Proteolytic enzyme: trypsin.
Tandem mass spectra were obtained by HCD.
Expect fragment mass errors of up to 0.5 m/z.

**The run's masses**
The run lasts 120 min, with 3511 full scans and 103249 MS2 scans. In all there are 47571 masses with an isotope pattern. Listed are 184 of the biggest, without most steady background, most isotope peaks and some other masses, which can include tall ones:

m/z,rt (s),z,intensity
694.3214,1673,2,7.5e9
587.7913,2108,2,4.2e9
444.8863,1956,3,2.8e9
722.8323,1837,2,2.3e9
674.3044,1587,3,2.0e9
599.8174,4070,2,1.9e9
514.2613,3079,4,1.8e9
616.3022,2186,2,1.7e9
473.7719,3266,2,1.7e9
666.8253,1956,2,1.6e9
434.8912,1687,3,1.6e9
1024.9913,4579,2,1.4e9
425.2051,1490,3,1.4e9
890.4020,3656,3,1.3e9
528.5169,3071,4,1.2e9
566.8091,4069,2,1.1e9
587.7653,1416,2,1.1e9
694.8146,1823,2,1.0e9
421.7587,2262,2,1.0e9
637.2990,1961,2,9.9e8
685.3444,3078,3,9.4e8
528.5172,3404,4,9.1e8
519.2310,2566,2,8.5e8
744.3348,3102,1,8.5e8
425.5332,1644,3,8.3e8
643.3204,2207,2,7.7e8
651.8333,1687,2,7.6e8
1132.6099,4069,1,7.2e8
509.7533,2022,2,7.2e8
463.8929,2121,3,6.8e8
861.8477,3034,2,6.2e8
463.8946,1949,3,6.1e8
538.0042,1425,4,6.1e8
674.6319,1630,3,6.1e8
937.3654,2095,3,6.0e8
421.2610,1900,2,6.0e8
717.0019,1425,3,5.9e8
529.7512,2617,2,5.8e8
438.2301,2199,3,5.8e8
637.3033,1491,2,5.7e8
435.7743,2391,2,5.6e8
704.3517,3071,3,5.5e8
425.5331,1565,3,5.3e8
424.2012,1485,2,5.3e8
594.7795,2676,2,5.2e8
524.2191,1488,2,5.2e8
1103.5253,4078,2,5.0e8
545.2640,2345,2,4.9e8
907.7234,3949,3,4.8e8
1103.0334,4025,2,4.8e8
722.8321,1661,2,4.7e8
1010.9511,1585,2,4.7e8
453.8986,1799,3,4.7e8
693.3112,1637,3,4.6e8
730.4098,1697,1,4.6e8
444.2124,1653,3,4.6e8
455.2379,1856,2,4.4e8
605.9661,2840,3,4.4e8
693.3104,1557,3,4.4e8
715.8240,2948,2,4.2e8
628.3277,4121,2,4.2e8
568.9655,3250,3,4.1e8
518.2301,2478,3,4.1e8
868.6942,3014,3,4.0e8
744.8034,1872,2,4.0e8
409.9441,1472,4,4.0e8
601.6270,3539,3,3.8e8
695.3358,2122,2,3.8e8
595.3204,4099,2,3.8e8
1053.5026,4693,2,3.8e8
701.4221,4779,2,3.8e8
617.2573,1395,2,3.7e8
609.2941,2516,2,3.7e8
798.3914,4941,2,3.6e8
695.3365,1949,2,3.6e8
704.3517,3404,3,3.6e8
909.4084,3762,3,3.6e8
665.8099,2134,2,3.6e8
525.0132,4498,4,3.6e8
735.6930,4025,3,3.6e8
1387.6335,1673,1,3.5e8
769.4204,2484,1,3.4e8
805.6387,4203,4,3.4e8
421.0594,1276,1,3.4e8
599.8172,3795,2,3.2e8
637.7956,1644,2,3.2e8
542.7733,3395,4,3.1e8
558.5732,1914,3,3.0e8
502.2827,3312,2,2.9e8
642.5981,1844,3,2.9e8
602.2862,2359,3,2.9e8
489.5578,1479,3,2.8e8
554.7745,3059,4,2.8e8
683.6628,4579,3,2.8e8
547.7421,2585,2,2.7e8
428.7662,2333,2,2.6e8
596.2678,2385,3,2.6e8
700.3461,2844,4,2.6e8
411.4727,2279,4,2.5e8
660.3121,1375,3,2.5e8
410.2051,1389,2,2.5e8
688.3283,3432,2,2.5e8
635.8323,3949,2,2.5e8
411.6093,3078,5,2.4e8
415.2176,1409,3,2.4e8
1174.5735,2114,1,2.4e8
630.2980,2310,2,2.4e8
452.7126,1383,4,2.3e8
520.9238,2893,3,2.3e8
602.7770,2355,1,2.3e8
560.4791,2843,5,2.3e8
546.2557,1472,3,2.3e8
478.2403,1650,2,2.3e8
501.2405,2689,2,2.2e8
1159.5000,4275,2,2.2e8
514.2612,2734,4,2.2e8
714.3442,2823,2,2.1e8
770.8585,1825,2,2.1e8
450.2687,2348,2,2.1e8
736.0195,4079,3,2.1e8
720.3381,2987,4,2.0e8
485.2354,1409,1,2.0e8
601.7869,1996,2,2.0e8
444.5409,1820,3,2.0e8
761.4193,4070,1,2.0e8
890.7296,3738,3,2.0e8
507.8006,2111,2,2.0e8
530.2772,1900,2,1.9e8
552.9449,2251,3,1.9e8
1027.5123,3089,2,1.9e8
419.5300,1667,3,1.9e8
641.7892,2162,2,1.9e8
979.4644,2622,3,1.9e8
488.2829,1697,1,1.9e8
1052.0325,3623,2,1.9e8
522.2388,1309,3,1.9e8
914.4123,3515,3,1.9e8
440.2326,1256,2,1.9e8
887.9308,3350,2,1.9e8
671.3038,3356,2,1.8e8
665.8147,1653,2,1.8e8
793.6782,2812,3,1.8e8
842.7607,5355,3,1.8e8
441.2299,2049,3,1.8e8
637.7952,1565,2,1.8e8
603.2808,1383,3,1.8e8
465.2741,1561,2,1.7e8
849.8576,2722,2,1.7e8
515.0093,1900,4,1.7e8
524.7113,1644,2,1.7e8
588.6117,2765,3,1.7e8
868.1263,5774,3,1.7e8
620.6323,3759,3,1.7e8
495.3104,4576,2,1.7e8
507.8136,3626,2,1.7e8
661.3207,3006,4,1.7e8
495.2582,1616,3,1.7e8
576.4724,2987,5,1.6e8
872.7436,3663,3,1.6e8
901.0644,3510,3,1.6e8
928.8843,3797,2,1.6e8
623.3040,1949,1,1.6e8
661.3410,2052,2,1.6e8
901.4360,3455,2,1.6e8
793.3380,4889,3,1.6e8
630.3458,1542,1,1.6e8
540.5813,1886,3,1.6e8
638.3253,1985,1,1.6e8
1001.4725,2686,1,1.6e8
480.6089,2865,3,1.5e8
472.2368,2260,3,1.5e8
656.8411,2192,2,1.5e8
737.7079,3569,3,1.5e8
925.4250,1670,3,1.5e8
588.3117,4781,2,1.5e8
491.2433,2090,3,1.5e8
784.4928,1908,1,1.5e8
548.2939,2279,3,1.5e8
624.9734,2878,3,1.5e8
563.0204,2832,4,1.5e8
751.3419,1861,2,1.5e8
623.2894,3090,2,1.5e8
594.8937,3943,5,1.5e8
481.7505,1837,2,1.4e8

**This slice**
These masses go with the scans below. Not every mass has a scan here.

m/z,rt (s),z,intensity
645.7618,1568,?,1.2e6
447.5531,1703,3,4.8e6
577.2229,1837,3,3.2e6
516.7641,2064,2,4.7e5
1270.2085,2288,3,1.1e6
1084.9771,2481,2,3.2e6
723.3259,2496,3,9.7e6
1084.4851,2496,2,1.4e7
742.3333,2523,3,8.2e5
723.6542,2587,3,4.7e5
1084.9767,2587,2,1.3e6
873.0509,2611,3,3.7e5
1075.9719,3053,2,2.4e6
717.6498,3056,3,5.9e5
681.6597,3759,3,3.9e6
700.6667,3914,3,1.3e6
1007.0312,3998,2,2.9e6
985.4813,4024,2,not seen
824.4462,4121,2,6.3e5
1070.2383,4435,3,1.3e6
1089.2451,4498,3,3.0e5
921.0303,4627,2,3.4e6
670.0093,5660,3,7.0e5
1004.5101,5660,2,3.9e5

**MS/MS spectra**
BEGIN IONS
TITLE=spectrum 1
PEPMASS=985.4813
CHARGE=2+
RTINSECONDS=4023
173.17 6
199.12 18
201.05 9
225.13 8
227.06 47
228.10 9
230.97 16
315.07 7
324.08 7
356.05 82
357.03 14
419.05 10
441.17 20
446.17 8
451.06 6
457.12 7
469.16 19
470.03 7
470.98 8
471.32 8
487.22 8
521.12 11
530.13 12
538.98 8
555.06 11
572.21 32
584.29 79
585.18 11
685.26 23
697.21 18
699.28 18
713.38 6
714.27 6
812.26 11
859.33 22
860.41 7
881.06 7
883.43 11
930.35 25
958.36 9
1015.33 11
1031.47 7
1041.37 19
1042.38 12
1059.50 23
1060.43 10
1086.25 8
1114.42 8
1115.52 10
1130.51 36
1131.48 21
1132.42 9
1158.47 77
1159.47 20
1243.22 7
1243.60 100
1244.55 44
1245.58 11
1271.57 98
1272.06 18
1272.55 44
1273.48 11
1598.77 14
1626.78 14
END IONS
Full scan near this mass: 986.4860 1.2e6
Suggested sequence: unidentified

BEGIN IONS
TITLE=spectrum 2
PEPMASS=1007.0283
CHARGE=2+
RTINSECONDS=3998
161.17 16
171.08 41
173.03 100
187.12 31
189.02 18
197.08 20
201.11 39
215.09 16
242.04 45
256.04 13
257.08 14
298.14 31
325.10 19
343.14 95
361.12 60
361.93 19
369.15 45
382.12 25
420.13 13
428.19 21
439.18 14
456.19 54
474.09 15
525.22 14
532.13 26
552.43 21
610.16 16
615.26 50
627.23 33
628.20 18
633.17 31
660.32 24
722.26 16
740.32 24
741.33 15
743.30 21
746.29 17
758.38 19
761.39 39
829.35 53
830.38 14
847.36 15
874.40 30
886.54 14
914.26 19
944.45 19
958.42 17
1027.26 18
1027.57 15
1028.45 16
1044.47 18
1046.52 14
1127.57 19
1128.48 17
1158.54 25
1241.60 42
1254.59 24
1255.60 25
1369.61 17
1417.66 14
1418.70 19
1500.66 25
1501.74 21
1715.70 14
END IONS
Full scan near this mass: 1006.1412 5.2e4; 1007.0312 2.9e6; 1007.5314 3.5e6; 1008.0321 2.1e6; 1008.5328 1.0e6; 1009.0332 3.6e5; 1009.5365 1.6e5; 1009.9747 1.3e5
Suggested sequence: STATINGLKPGVDYTITVY
Confidence: confident
Peak assignments:
343.14 → b4-H2O
361.12 → b4
456.19 → b5-H2O
242.04 → b3-H2O
171.08 → b2-H2O
761.39 → y14-H2O 2+
627.23 → b7-H2O
874.40 → y7
1500.66 → b15-H2O
382.12 → y3
1255.60 → y11
1254.59 → b13
740.32 → b8-H2O
1127.57 → y10
758.38 → b8
361.93 → b4 13C
189.02 → b2
1128.48 → y10 13C
161.17 → a2
474.09 → b5
886.54 → b9
1417.66 → b14

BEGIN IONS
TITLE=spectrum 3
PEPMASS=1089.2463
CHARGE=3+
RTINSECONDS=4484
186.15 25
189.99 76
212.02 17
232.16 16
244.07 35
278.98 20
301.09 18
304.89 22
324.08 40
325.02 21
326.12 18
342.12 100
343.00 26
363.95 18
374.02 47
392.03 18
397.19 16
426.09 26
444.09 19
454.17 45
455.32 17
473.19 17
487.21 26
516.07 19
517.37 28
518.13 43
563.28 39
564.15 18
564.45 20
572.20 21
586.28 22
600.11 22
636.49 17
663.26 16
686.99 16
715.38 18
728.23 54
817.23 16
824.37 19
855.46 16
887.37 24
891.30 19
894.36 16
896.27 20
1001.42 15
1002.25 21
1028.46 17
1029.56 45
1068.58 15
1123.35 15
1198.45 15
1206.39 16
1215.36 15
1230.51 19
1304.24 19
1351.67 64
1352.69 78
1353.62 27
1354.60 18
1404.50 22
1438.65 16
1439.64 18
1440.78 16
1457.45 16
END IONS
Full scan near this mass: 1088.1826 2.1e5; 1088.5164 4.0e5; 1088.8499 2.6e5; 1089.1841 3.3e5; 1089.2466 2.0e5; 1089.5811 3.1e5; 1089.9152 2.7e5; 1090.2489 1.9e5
Suggested sequence: [Carbamidomethyl]-KYTLPPGVDPTQVSSSLSPEGTLTVEAPLPK
Confidence: doubtful
Peak assignments:
1352.69 → y27 2+
1351.67 → y13
454.17 → y4
563.28 → b4
244.07 → y2
186.15 → b1
564.15 → b4 13C
1439.64 → y14 13C
1028.46 → b9
455.32 → y4 13C
1438.65 → y14
1068.58 → y10

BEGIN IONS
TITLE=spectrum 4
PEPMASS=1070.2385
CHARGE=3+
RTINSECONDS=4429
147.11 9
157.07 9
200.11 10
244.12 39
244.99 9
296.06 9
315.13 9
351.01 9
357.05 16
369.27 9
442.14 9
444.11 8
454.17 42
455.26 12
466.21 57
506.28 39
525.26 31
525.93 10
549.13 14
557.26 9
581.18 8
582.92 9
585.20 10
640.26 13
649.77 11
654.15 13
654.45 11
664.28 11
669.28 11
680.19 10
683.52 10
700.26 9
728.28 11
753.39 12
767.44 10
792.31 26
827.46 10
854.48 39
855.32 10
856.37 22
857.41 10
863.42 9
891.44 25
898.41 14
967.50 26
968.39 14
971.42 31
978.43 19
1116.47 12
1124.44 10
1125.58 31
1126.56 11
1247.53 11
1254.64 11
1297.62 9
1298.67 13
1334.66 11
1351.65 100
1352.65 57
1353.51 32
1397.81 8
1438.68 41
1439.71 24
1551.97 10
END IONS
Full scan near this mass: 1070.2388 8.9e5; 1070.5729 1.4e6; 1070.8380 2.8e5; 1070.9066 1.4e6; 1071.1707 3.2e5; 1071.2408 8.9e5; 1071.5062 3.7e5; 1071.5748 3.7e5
Suggested sequence: KYTLPPGVDPTQVSSSLSPEGTLTVEAPLPK
Confidence: confident
Peak assignments:
1351.65 → y13
1352.65 → y13 13C
454.17 → y4
1438.68 → y14
244.12 → y2
854.48 → y8
506.28 → b4
1125.58 → y11
525.26 → y5
971.42 → b9
967.50 → y9
1439.71 → y14 13C
856.37 → b8
978.43 → b19 2+
357.05 → y3
968.39 → y9 13C
654.15 → y6
753.39 → y7
455.26 → y4 13C
1254.64 → y12
1126.56 → y11 13C
649.77 → b12 2+
1334.66 → y13-NH3
857.41 → b8 13C
855.32 → y8 13C
767.44 → y15-H2O 2+
585.20 → b11 2+ or b5-H2O
863.42 → y17 2+
700.26 → b6
1297.62 → b12
147.11 → y1

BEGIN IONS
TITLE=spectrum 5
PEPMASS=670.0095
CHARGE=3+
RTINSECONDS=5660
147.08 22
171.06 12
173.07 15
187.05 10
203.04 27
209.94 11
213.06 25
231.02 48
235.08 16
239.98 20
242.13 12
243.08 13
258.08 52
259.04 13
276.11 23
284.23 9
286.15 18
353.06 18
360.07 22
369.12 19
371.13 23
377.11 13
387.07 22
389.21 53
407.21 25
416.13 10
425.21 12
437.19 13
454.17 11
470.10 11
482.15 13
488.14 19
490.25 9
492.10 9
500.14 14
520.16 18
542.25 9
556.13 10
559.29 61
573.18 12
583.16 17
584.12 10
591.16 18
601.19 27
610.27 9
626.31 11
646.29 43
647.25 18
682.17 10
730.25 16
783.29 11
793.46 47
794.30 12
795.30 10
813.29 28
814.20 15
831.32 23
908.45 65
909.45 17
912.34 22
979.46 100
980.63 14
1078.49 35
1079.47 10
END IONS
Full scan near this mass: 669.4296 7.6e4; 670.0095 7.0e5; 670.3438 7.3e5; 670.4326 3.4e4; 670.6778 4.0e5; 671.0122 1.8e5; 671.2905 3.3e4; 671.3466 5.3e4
Suggested sequence: TEEQLETVVADFSGLLEK
Confidence: confident
Peak assignments:
979.46 → y9
908.45 → y8
559.29 → y5
389.21 → y3
258.08 → y2-H2O
231.02 → b2
793.46 → y7
646.29 → y6
1078.49 → y10
813.29 → b7-H2O
601.19 → b5
203.04 → a2
213.06 → b2-H2O
831.32 → b7
276.11 → y2
147.08 → y1
912.34 → b8-H2O
360.07 → b3
488.14 → b4
647.25 → y6 13C
909.45 → y8 13C
730.25 → b6
814.20 → b7-H2O 13C
980.63 → y9 13C
794.30 → y7 13C
470.10 → b4-H2O
1079.47 → y10 13C
490.25 → y9 2+

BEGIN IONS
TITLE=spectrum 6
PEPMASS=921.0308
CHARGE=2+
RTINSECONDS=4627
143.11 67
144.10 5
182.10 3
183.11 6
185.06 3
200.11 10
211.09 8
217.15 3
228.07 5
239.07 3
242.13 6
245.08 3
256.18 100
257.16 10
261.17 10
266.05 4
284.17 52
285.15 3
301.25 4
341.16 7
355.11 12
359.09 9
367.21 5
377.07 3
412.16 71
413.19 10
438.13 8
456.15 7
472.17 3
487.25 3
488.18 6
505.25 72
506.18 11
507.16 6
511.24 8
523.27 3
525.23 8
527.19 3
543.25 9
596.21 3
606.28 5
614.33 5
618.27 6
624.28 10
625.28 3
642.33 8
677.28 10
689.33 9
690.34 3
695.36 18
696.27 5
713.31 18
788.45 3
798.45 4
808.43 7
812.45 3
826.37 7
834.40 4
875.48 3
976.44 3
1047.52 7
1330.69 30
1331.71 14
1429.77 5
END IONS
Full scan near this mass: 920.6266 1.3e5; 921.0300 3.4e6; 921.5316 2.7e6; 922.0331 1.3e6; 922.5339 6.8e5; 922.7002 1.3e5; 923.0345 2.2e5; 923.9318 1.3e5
Suggested sequence: unknown

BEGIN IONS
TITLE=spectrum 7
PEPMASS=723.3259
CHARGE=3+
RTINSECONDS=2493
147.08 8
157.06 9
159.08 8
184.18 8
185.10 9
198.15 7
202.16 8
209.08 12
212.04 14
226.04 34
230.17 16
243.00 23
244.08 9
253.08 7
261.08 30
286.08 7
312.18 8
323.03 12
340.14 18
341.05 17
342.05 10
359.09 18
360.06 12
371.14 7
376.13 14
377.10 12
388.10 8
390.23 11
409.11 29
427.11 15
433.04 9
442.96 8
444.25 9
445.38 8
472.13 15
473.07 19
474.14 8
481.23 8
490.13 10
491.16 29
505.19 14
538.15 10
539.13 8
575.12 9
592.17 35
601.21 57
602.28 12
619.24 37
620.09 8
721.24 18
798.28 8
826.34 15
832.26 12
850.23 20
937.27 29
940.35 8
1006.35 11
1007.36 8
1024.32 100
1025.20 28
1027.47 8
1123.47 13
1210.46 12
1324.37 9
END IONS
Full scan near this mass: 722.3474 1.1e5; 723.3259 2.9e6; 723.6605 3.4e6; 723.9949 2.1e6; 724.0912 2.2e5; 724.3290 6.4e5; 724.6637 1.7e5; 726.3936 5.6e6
Suggested sequence: QTFLEPQNSVSSEETDDNK
Confidence: confident
Peak assignments:
1024.32 → y9
601.21 → b5-H2O
619.24 → b5
592.17 → y5
261.08 → y2
937.27 → y8
491.16 → y4
1025.20 → y9 13C
243.00 → y2-H2O
850.23 → y7
359.09 → b3-H2O or y3-NH3
721.24 → y6
230.17 → b2
472.13 → b4-H2O
826.34 → b7-H2O
212.04 → b2-H2O
376.13 → y3
1123.47 → y10
602.28 → b5-H2O 13C
832.26 → y7-H2O
1210.46 → y11
1006.35 → y9-H2O
490.13 → b4
575.12 → y5-NH3
1324.37 → y12
1007.36 → y9-H2O 13C
1027.47 → b9-H2O
620.09 → b5 13C
147.08 → y1
940.35 → b8-H2O
202.16 → a2

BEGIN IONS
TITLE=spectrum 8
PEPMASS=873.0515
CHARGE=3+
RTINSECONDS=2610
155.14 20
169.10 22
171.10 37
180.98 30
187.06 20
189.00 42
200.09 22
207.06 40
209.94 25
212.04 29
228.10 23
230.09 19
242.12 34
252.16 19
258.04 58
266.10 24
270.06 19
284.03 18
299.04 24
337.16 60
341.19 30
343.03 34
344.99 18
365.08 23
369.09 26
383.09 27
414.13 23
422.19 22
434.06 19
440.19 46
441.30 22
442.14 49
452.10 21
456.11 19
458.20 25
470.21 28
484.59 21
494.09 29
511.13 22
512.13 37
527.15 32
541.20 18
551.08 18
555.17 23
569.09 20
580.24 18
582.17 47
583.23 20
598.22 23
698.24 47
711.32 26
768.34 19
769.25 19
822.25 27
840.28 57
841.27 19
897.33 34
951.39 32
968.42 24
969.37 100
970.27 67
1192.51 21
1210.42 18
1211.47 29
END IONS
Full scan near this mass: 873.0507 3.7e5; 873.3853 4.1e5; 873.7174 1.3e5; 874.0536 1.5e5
Suggested sequence: EGPVEGEAAEPGSPTAAEGEAASAASSTS
Confidence: fairly confident
Peak assignments:
969.37 → b10
970.27 → b10 13C
840.28 → b9 or b18 2+
698.24 → b7
189.00 → y2-H2O
207.06 → y2
512.13 → b5
383.09 → b4
822.25 → b9-H2O
266.10 → b3-H2O
365.08 → b4-H2O
452.10 → y5
1192.51 → b13-H2O
569.09 → b6
187.06 → b2
769.25 → b8
284.03 → b3
1210.42 → b13
541.20 → a6

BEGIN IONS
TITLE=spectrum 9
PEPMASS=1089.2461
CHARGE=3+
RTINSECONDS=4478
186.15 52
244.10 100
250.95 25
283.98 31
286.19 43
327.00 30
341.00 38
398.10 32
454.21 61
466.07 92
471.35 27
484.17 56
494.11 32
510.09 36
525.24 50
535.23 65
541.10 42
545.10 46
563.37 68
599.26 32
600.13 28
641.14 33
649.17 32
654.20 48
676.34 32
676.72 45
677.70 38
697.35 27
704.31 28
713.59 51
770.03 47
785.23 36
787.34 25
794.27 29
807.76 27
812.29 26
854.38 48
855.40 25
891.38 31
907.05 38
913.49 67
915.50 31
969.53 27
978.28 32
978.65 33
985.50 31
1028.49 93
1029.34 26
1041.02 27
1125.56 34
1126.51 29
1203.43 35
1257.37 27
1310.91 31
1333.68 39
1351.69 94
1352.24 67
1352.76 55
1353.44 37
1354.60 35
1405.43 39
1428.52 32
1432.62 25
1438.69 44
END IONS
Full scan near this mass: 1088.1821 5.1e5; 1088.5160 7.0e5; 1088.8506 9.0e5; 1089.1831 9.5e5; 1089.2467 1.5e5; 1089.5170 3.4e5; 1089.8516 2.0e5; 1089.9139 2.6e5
Compared with scan 4, this peptide measures about 57.02 Da heavier. The peaks in common include that scan's y2, y4, y5, y6, y8, y13 and y14. Shifted by that mass: that scan's b8 to 913.49, b9 to 1028.49.
Suggested sequence: [Carbamidomethyl]-KYTLPPGVDPTQVSSSLSPEGTLTVEAPLPK
Confidence: leaning
Also possible: K[Carbamidomethyl]YTLPPGVDPTQVSSSLSPEGTLTVEAPLPK (doubtful)
Peak assignments under the best match:
244.10 → y2
1351.69 → y13
1028.49 → b9
1352.24 → y27 2+
913.49 → b8
454.21 → y4
186.15 → b1
525.24 → y5
654.20 → y6
854.38 → y8
1438.69 → y14
907.05 → y18 2+
1125.56 → y11 or b10
676.34 → y13 2+
1257.37 → b24 2+
1029.34 → b9 13C
855.40 → y8 13C

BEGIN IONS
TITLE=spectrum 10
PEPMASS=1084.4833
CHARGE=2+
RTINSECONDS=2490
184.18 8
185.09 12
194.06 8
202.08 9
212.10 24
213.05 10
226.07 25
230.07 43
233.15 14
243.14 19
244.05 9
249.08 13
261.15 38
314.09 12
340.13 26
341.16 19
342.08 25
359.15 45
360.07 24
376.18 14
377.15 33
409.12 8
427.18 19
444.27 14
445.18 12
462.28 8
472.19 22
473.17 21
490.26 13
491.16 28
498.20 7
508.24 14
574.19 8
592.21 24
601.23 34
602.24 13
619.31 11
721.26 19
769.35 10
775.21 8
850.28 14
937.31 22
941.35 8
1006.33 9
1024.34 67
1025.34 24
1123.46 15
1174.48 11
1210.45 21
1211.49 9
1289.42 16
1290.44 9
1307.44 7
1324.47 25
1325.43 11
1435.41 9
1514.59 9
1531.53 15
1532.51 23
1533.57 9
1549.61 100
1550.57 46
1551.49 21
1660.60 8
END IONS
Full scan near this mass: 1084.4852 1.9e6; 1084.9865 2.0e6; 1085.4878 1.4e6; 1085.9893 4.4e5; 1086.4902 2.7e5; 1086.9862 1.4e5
The same neutral mass as scan 7, at another charge and at about the same time. The peaks in common include that scan's y5, y6, y7, y8, y9, y10, y11 and y12.
Suggested sequence: QTFLEPQNSVSSEETDDNK
Confidence: confident
Peak assignments:
1549.61 → y14
1024.34 → y9
1550.57 → y14 13C
359.15 → b3-H2O
230.07 → b2
261.15 → y2
601.23 → b5-H2O
377.15 → b3
491.16 → y4
1324.47 → y12
212.10 → b2-H2O
592.21 → y5
1025.34 → y9 13C
937.31 → y8
472.19 → b4-H2O
1210.45 → y11
243.14 → y2-H2O
721.26 → y6
1123.46 → y10
376.18 → y3
850.28 → y7
490.26 → b4
619.31 → b5
1325.43 → y12 13C
202.08 → a2
1006.33 → y9-H2O
1211.49 → y11 13C
574.19 → y5-H2O
1660.60 → y15-H2O or b15-NH3
775.21 → y14 2+
462.28 → a4
941.35 → b8-NH3
1307.44 → y12-NH3

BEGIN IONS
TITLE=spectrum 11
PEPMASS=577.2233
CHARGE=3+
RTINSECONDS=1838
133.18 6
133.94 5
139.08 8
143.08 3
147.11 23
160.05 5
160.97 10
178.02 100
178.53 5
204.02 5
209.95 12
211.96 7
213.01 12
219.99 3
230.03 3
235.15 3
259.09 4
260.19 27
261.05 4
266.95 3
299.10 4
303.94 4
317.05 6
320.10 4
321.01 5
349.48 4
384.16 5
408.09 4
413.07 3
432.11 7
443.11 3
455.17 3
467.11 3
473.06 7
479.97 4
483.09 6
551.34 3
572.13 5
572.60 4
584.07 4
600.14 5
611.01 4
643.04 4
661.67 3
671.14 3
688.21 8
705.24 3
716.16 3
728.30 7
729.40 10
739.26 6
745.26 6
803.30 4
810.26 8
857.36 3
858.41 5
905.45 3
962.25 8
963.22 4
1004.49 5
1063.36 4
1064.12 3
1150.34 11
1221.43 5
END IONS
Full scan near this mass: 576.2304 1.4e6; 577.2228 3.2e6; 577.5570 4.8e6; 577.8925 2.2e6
Suggested sequence: C[Carbamidomethyl]C[Carbamidomethyl]STGC[Carbamidomethyl]GHAC[Carbamidomethyl]FGDIK
Confidence: confident
Peak assignments:
260.19 → y2
147.11 → y1
160.97 → b2 2+
810.26 → y7
432.11 → y4
739.26 → y6
321.01 → b2
1221.43 → y11
1004.49 → y9
408.09 → b3
661.67 → y12 2+
705.24 → y13 2+

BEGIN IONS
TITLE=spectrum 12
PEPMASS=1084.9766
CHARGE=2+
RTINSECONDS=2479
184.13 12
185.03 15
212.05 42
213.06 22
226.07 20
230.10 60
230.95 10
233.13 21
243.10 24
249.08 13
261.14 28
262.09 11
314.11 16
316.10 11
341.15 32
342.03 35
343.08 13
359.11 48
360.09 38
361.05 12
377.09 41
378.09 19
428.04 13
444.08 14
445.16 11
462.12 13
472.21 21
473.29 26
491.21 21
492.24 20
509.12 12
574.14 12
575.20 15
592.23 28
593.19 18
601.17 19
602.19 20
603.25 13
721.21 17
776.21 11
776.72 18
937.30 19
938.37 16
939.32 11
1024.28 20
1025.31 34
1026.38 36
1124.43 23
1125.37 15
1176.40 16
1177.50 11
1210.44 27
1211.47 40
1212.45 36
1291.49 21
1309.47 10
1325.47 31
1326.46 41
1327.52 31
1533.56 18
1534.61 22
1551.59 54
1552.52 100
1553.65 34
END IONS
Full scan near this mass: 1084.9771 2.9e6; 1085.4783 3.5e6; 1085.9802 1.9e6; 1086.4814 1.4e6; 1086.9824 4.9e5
Suggested sequence: QTFLEPQN[Deamidated]SVSSEETDDNK
Confidence: tentative
Also possible: QTFLEPQNSVSSEETDDN[Deamidated]K (doubtful)
Peak assignments under the best match:
230.10 → b2
359.11 → b3-H2O
212.05 → b2-H2O
377.09 → b3
1325.47 → y12
261.14 → y2
592.23 → y5
1210.44 → y11
473.29 → b4-NH3
243.10 → y2-H2O
491.21 → y4
472.21 → b4-H2O
602.19 → b5-NH3
1024.28 → y9
601.17 → b5-H2O
937.30 → y8
1533.56 → y14-NH3
721.21 → y6
575.20 → y5-NH3
574.14 → y5-H2O

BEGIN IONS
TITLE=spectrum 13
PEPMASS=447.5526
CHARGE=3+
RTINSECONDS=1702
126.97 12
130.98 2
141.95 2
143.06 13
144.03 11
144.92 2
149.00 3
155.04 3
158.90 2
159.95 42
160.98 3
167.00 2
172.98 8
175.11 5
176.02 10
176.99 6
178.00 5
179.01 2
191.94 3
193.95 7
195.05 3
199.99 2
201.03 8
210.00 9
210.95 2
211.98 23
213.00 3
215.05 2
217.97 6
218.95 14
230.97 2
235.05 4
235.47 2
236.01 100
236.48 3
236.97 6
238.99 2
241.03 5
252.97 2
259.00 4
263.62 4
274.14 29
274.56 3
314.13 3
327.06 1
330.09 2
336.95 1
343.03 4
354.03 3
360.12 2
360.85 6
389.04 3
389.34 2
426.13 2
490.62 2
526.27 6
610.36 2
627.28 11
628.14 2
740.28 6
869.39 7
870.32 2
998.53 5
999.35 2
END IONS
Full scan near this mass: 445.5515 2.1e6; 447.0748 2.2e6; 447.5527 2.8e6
Suggested sequence: AAAEEEITHDVR
Confidence: confident
Peak assignments:
274.14 → y2
143.06 → b2
627.28 → y5
869.39 → y7
526.27 → y4
740.28 → y6
998.53 → y8
175.11 → y1
263.62 → y4 2+
343.03 → b4
314.13 → y5 2+
610.36 → y5-NH3
628.14 → y5 13C
870.32 → y7 13C
999.35 → y8 13C

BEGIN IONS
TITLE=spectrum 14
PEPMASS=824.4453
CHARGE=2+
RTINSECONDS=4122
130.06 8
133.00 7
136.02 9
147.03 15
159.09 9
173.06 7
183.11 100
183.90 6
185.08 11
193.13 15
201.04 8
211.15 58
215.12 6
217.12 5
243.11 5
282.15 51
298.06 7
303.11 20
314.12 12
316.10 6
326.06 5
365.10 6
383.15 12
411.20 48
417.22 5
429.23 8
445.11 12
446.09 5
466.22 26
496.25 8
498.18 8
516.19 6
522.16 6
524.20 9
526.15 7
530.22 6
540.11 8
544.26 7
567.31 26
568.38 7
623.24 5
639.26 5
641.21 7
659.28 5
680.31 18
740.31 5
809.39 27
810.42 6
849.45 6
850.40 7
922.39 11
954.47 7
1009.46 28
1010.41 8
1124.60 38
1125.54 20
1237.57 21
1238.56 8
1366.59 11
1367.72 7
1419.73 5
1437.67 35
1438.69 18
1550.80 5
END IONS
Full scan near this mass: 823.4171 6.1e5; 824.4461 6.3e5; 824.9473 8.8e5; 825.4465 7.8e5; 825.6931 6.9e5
Suggested sequence: PLAEIDSIELTYGVK
Confidence: fairly confident
Peak assignments:
183.11 → a2
211.15 → b2
282.15 → b3
411.20 → b4
1124.60 → y10
1437.67 → y13
1009.46 → y9
809.39 → y7
466.22 → y4
567.31 → y5
1237.57 → y11
303.11 → y3
1125.54 → y10 13C
680.31 → y6
1438.69 → y13 13C
193.13 → b2-H2O
147.03 → y1
383.15 → a4
922.39 → y8
1366.59 → y12
524.20 → b5
136.02 → Y immonium
496.25 → a5
130.06 → y1-NH3
1010.41 → y9 13C
1238.56 → y11 13C
1367.72 → y12 13C
568.38 → y5 13C
810.42 → y7 13C
1419.73 → y13-H2O
639.26 → b6
1550.80 → y14

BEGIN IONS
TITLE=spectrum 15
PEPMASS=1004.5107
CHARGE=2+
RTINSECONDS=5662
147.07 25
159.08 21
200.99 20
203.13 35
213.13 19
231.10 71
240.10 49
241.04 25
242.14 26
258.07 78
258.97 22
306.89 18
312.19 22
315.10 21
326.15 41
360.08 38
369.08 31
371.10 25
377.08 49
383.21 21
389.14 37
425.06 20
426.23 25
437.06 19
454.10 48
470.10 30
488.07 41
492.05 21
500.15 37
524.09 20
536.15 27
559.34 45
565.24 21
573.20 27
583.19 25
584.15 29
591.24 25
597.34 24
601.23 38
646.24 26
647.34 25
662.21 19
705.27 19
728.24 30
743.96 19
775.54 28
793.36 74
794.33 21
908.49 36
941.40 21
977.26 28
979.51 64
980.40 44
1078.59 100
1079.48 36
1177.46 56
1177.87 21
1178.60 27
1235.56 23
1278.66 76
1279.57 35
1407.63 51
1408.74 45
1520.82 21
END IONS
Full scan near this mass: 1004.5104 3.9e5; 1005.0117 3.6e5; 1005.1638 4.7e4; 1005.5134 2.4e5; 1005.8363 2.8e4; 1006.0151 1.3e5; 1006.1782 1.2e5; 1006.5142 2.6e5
The same neutral mass as scan 5, at another charge and at about the same time. The peaks in common include scan 5's y1, y3, y5, y6, y7, y8, y9 and y10.
Suggested sequence: TEEQLETVVADFSGLLEK
Confidence: confident
Peak assignments:
1078.59 → y10
1278.66 → y12
793.36 → y7
231.10 → b2
979.51 → y9
1177.46 → y11
1407.63 → y13
559.34 → y5
1408.74 → y13 13C
980.40 → y9 13C
488.07 → b4
360.08 → b3
601.23 → b5
389.14 → y3
1079.48 → y10 13C
908.49 → y8
1279.57 → y12 13C
203.13 → a2
470.10 → b4-H2O
584.15 → b5-NH3
573.20 → a5
646.24 → y6
371.10 → y3-H2O
147.07 → y1
583.19 → b5-H2O
1520.82 → y14
794.33 → y7 13C
213.13 → b2-H2O

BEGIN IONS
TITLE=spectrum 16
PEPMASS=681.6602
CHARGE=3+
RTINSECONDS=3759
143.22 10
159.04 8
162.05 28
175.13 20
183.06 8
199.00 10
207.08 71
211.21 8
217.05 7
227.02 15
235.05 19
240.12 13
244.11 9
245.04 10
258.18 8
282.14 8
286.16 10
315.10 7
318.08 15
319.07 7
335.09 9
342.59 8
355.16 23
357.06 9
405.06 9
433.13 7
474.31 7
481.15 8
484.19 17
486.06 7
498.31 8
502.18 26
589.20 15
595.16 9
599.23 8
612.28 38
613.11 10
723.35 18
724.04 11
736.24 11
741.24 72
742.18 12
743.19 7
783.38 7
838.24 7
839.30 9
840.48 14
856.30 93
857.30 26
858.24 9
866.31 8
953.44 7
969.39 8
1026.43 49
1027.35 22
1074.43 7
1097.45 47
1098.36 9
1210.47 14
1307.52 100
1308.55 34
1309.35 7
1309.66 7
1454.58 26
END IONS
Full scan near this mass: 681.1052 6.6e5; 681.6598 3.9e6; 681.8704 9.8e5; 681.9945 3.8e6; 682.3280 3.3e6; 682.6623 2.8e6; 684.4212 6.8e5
Suggested sequence: FSPEKFPLAGLDENYC[Carbamidomethyl]R
Confidence: confident
Peak assignments:
1307.52 → y11
856.30 → y6
741.24 → y5
207.08 → a2
1026.43 → y8
1097.45 → y9
612.28 → y4
1308.55 → y11 13C
1454.58 → y12
857.30 → y6 13C
1027.35 → y8 13C
175.13 → y1
235.05 → b2
318.08 → y2-NH3
589.20 → b5
1210.47 → y10
742.18 → y5 13C
736.24 → b6
613.11 → y4 13C
1098.36 → y9 13C
595.16 → y4-NH3
335.09 → y2
839.30 → y6-NH3
969.39 → y7
481.15 → y3-NH3
498.31 → y3
315.10 → b3-NH3
1074.43 → b10
433.13 → a4
217.05 → b2-H2O
838.24 → y6-H2O

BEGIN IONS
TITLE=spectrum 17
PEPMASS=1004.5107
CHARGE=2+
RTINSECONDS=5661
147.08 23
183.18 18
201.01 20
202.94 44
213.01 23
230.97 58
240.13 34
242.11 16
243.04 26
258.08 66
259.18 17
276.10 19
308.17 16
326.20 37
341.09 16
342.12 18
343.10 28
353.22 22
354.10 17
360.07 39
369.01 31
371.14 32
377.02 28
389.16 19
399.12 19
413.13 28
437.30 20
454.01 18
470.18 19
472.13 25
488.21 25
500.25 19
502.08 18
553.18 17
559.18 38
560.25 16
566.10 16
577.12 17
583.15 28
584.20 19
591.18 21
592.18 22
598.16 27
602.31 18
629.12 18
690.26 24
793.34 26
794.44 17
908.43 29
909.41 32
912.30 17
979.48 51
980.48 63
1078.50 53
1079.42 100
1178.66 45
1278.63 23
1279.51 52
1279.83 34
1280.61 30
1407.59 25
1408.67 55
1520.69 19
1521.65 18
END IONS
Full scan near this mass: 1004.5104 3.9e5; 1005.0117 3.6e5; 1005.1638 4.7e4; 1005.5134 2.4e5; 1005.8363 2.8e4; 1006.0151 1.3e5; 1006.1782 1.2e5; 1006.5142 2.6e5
The same precursor as scan 15 and at about the same time. The peaks in common include that scan's y5, y7, y8, y9, y10, y12, y13 and y14.
Suggested sequence: TEEQLETVVADFSGLLEK
Confidence: confident
Peak assignments:
258.08 → y2-H2O
230.97 → b2
1078.50 → y10
979.48 → y9
202.94 → a2
360.07 → b3
559.18 → y5
371.14 → y3-H2O
908.43 → y8
583.15 → b5-H2O
343.10 → b3-NH3
793.34 → y7
1407.59 → y13
488.21 → b4
1278.63 → y12
147.08 → y1
213.01 → b2-H2O
470.18 → b4-H2O
1520.69 → y14
276.10 → y2
389.16 → y3
342.12 → b3-H2O
1521.65 → y14 13C
794.44 → y7 13C
912.30 → b8-H2O
560.25 → y5 13C

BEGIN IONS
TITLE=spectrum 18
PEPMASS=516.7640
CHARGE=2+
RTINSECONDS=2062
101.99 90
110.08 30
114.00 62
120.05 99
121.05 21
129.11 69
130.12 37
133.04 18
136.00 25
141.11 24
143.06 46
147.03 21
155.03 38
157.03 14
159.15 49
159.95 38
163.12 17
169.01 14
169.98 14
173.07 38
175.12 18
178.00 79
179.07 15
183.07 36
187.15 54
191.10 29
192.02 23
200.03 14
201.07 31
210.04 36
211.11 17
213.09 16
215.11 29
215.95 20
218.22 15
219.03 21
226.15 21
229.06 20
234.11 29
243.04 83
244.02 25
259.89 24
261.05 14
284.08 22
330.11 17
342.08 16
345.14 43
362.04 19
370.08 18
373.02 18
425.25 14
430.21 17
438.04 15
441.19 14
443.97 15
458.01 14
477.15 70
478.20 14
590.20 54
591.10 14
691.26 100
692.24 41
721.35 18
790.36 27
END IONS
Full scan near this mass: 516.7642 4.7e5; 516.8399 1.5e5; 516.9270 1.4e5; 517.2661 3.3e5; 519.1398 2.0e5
Suggested sequence: [Acetyl]-AEVTIDQSK
Confidence: confident
Peak assignments:
691.26 → y6
243.04 → b2
477.15 → y4
129.11 → y1-H2O
114.00 → b1
590.20 → y5
692.24 → y6 13C
215.11 → a2
234.11 → y2
790.36 → y7
147.03 → y1
362.04 → y3
342.08 → b3
478.20 → y4 13C
591.10 → y5 13C

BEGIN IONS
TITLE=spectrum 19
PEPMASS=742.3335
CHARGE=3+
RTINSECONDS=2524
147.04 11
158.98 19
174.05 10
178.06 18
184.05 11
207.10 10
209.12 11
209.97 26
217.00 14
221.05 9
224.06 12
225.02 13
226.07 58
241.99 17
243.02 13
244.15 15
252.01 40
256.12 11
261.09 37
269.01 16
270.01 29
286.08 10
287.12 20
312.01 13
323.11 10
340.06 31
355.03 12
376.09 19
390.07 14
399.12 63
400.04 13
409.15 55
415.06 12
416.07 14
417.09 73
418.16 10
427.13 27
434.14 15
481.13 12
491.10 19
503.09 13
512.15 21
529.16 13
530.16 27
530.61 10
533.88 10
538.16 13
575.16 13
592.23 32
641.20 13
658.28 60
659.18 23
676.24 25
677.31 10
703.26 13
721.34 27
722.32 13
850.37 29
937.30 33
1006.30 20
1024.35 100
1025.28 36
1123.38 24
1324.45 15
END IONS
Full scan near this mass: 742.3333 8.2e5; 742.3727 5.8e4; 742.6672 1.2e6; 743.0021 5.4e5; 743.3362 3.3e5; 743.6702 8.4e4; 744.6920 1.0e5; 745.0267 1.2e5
Relative to scan 7, the neutral mass is about 57.02 Da heavier. Recurring here: that scan's y4, y5, y6, y7, y8, y9, y10 and y12. Moved by the same mass: that scan's b2 to 287.12, b5 to 676.24.
Suggested sequence: [Carbamidomethyl]-QTFLEPQNSVSSEETDDNK
Confidence: tentative
Peak assignments:
1024.35 → y9
417.09 → b3-NH3
658.28 → b5-H2O
261.09 → y2
1025.28 → y9 13C
937.30 → y8
592.23 → y5
850.37 → y7
721.34 → y6
676.24 → b5
1123.38 → y10
659.18 → b5-H2O 13C
1006.30 → y9-H2O
287.12 → b2
376.09 → y3
491.10 → y4
269.01 → b2-H2O
1324.45 → y12
434.14 → b3
416.07 → b3-H2O
703.26 → y6-H2O
529.16 → b4-H2O
722.32 → y6 13C
575.16 → y5-NH3
147.04 → y1
677.31 → b5 13C
418.16 → b3-NH3 13C

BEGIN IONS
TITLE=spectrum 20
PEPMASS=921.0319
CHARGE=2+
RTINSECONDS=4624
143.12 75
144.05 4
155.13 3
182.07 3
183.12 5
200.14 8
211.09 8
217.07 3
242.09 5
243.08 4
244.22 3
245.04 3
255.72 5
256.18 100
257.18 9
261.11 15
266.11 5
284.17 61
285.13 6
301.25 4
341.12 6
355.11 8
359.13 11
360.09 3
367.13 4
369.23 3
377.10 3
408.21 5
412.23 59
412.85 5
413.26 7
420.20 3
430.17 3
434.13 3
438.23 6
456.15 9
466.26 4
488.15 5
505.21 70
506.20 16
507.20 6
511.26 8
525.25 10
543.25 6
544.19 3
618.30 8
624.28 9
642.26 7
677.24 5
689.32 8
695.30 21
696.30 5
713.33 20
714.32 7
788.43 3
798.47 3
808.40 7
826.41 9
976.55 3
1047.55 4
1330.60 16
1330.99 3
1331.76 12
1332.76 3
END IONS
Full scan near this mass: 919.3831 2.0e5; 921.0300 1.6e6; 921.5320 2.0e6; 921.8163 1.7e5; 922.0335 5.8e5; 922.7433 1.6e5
Suggested sequence: no peptide assigned

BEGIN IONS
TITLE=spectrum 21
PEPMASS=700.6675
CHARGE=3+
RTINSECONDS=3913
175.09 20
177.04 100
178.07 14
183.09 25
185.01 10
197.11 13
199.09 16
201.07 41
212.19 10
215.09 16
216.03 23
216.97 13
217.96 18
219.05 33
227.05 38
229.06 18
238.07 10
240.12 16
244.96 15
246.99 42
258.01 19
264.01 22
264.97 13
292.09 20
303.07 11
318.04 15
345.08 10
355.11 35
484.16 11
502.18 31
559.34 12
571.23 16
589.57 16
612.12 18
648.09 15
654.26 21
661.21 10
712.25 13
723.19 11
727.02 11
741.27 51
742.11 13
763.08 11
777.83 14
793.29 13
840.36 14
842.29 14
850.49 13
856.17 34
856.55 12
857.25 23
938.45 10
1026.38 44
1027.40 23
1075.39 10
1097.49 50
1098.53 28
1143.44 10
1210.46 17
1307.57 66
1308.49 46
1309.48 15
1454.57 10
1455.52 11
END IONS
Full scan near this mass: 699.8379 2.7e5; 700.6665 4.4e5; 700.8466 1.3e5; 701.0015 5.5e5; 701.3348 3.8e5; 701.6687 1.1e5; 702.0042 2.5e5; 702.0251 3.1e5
Compared with scan 16, the neutral mass is about 57.02 Da heavier. The peaks in common include scan 16's y1, y4, y5, y8, y9, y10, y11 and y12. Moved by the same mass: scan 16's b2 to 292.09, b6 to 793.29.
Suggested sequence: [Carbamidomethyl]-FSPEKFPLAGLDENYC[Carbamidomethyl]R
Confidence: leaning
Peak assignments:
177.04 → a1
1307.57 → y11
741.27 → y5
1097.49 → y9
1308.49 → y11 13C
1026.38 → y8
502.18 → b8 2+
1098.53 → y9 13C
1027.40 → y8 13C
264.01 → a2
654.26 → y11 2+
292.09 → b2
175.09 → y1
612.12 → y4
1210.46 → y10
793.29 → b6
742.11 → y5 13C
856.55 → y14 2+
1455.52 → y12 13C
1454.57 → y12

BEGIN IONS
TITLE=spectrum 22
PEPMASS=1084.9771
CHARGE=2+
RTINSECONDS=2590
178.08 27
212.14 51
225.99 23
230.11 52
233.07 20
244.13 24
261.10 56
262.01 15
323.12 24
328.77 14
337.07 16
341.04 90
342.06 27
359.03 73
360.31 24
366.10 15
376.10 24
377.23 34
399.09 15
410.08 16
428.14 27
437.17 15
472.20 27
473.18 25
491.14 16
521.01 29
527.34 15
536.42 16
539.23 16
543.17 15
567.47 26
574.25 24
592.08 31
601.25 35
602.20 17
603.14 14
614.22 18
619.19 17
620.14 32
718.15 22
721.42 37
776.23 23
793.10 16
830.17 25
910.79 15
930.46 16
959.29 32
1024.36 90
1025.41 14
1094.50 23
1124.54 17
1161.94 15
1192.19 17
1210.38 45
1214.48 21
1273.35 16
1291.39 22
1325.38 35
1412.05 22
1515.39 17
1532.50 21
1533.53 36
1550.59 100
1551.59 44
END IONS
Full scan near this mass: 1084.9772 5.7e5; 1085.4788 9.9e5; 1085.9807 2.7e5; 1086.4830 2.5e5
Against scan 7, this peptide measures about 0.98 Da heavier. The peaks in common include scan 7's b5, y2, y3, y4, y5, y6, y9 and y11.
Suggested sequence: QTFLEPQN[Deamidated]SVSSEETDDNK
Confidence: fairly confident
Peak assignments:
1550.59 → y14
1024.36 → y9
359.03 → b3-H2O
261.10 → y2
230.11 → b2
212.14 → b2-H2O
1210.38 → y11
1551.59 → y14 13C
721.42 → y6
1325.38 → y12
601.25 → b5-H2O
377.23 → b3
959.29 → b8
592.08 → y5
472.20 → b4-H2O
244.13 → y2-NH3
574.25 → y5-H2O
376.10 → y3
360.31 → b3-NH3
1532.50 → y14-H2O
1214.48 → b11-H2O
619.19 → b5
491.14 → y4
1025.41 → y9 13C

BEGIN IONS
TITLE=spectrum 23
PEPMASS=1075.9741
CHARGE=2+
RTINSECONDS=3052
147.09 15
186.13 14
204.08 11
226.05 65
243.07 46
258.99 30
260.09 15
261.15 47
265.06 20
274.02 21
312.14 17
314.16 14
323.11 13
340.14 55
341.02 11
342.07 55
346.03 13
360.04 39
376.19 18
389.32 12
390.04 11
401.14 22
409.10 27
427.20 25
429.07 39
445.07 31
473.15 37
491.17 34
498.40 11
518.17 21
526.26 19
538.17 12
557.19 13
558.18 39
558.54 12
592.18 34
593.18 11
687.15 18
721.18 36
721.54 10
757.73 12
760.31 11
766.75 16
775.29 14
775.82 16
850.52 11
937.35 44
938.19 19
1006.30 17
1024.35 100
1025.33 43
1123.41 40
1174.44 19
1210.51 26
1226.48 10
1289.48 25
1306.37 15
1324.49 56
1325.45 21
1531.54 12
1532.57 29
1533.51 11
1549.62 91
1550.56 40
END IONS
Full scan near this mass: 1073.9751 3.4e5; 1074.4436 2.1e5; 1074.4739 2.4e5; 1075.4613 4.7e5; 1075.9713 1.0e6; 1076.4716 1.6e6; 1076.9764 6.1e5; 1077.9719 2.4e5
Relative to scan 10, the neutral mass is about 17.02 Da lighter. The peaks in common include that scan's y5, y6, y8, y9, y10, y11, y12 and y14. Shifted by that mass: that scan's b3 to 360.04, b4 to 473.15.
Suggested sequence: [Gln->pyro-Glu]-QTFLEPQNSVSSEETDDNK
Confidence: confident
Peak assignments:
1024.35 → y9
1549.62 → y14
1324.49 → y12
342.07 → b3-H2O
261.15 → y2
243.07 → y2-H2O
937.35 → y8
1025.33 → y9 13C
1123.41 → y10
1550.56 → y14 13C
360.04 → b3
473.15 → b4
721.18 → y6
491.17 → y4
592.18 → y5
1532.57 → y14-NH3
1210.51 → y11
1325.45 → y12 13C
938.19 → y8 13C
376.19 → y3
1006.30 → y9-H2O
775.82 → y14 2+
147.09 → y1
1531.54 → y14-H2O or a14
1533.51 → y14-NH3 13C
593.18 → y5 13C

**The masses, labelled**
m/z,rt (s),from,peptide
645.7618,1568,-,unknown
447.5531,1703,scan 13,AAAEEEITHDVR
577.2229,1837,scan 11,C[Carbamidomethyl]C[Carbamidomethyl]STGC[Carbamidomethyl]GHAC[Carbamidomethyl]FGDIK
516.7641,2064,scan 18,[Acetyl]-AEVTIDQSK
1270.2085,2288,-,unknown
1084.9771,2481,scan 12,QTFLEPQN[Deamidated]SVSSEETDDNK (only a guess)
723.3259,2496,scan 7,QTFLEPQNSVSSEETDDNK
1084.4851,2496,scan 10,QTFLEPQNSVSSEETDDNK
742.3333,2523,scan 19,[Carbamidomethyl]-QTFLEPQNSVSSEETDDNK (uncertain)
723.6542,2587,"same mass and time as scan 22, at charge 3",QTFLEPQN[Deamidated]SVSSEETDDNK
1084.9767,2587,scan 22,QTFLEPQN[Deamidated]SVSSEETDDNK
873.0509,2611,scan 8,EGPVEGEAAEPGSPTAAEGEAASAASSTS
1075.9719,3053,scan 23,[Gln->pyro-Glu]-QTFLEPQNSVSSEETDDNK
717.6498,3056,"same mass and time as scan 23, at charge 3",[Gln->pyro-Glu]-QTFLEPQNSVSSEETDDNK
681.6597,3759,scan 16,FSPEKFPLAGLDENYC[Carbamidomethyl]R
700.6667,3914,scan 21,[Carbamidomethyl]-FSPEKFPLAGLDENYC[Carbamidomethyl]R (uncertain)
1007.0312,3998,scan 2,STATINGLKPGVDYTITVY
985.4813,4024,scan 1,unknown
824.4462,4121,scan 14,PLAEIDSIELTYGVK
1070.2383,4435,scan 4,KYTLPPGVDPTQVSSSLSPEGTLTVEAPLPK
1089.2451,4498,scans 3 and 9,[Carbamidomethyl]-KYTLPPGVDPTQVSSSLSPEGTLTVEAPLPK (site uncertain)
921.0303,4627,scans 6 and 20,unknown
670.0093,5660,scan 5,TEEQLETVVADFSGLLEK
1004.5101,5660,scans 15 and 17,TEEQLETVVADFSGLLEK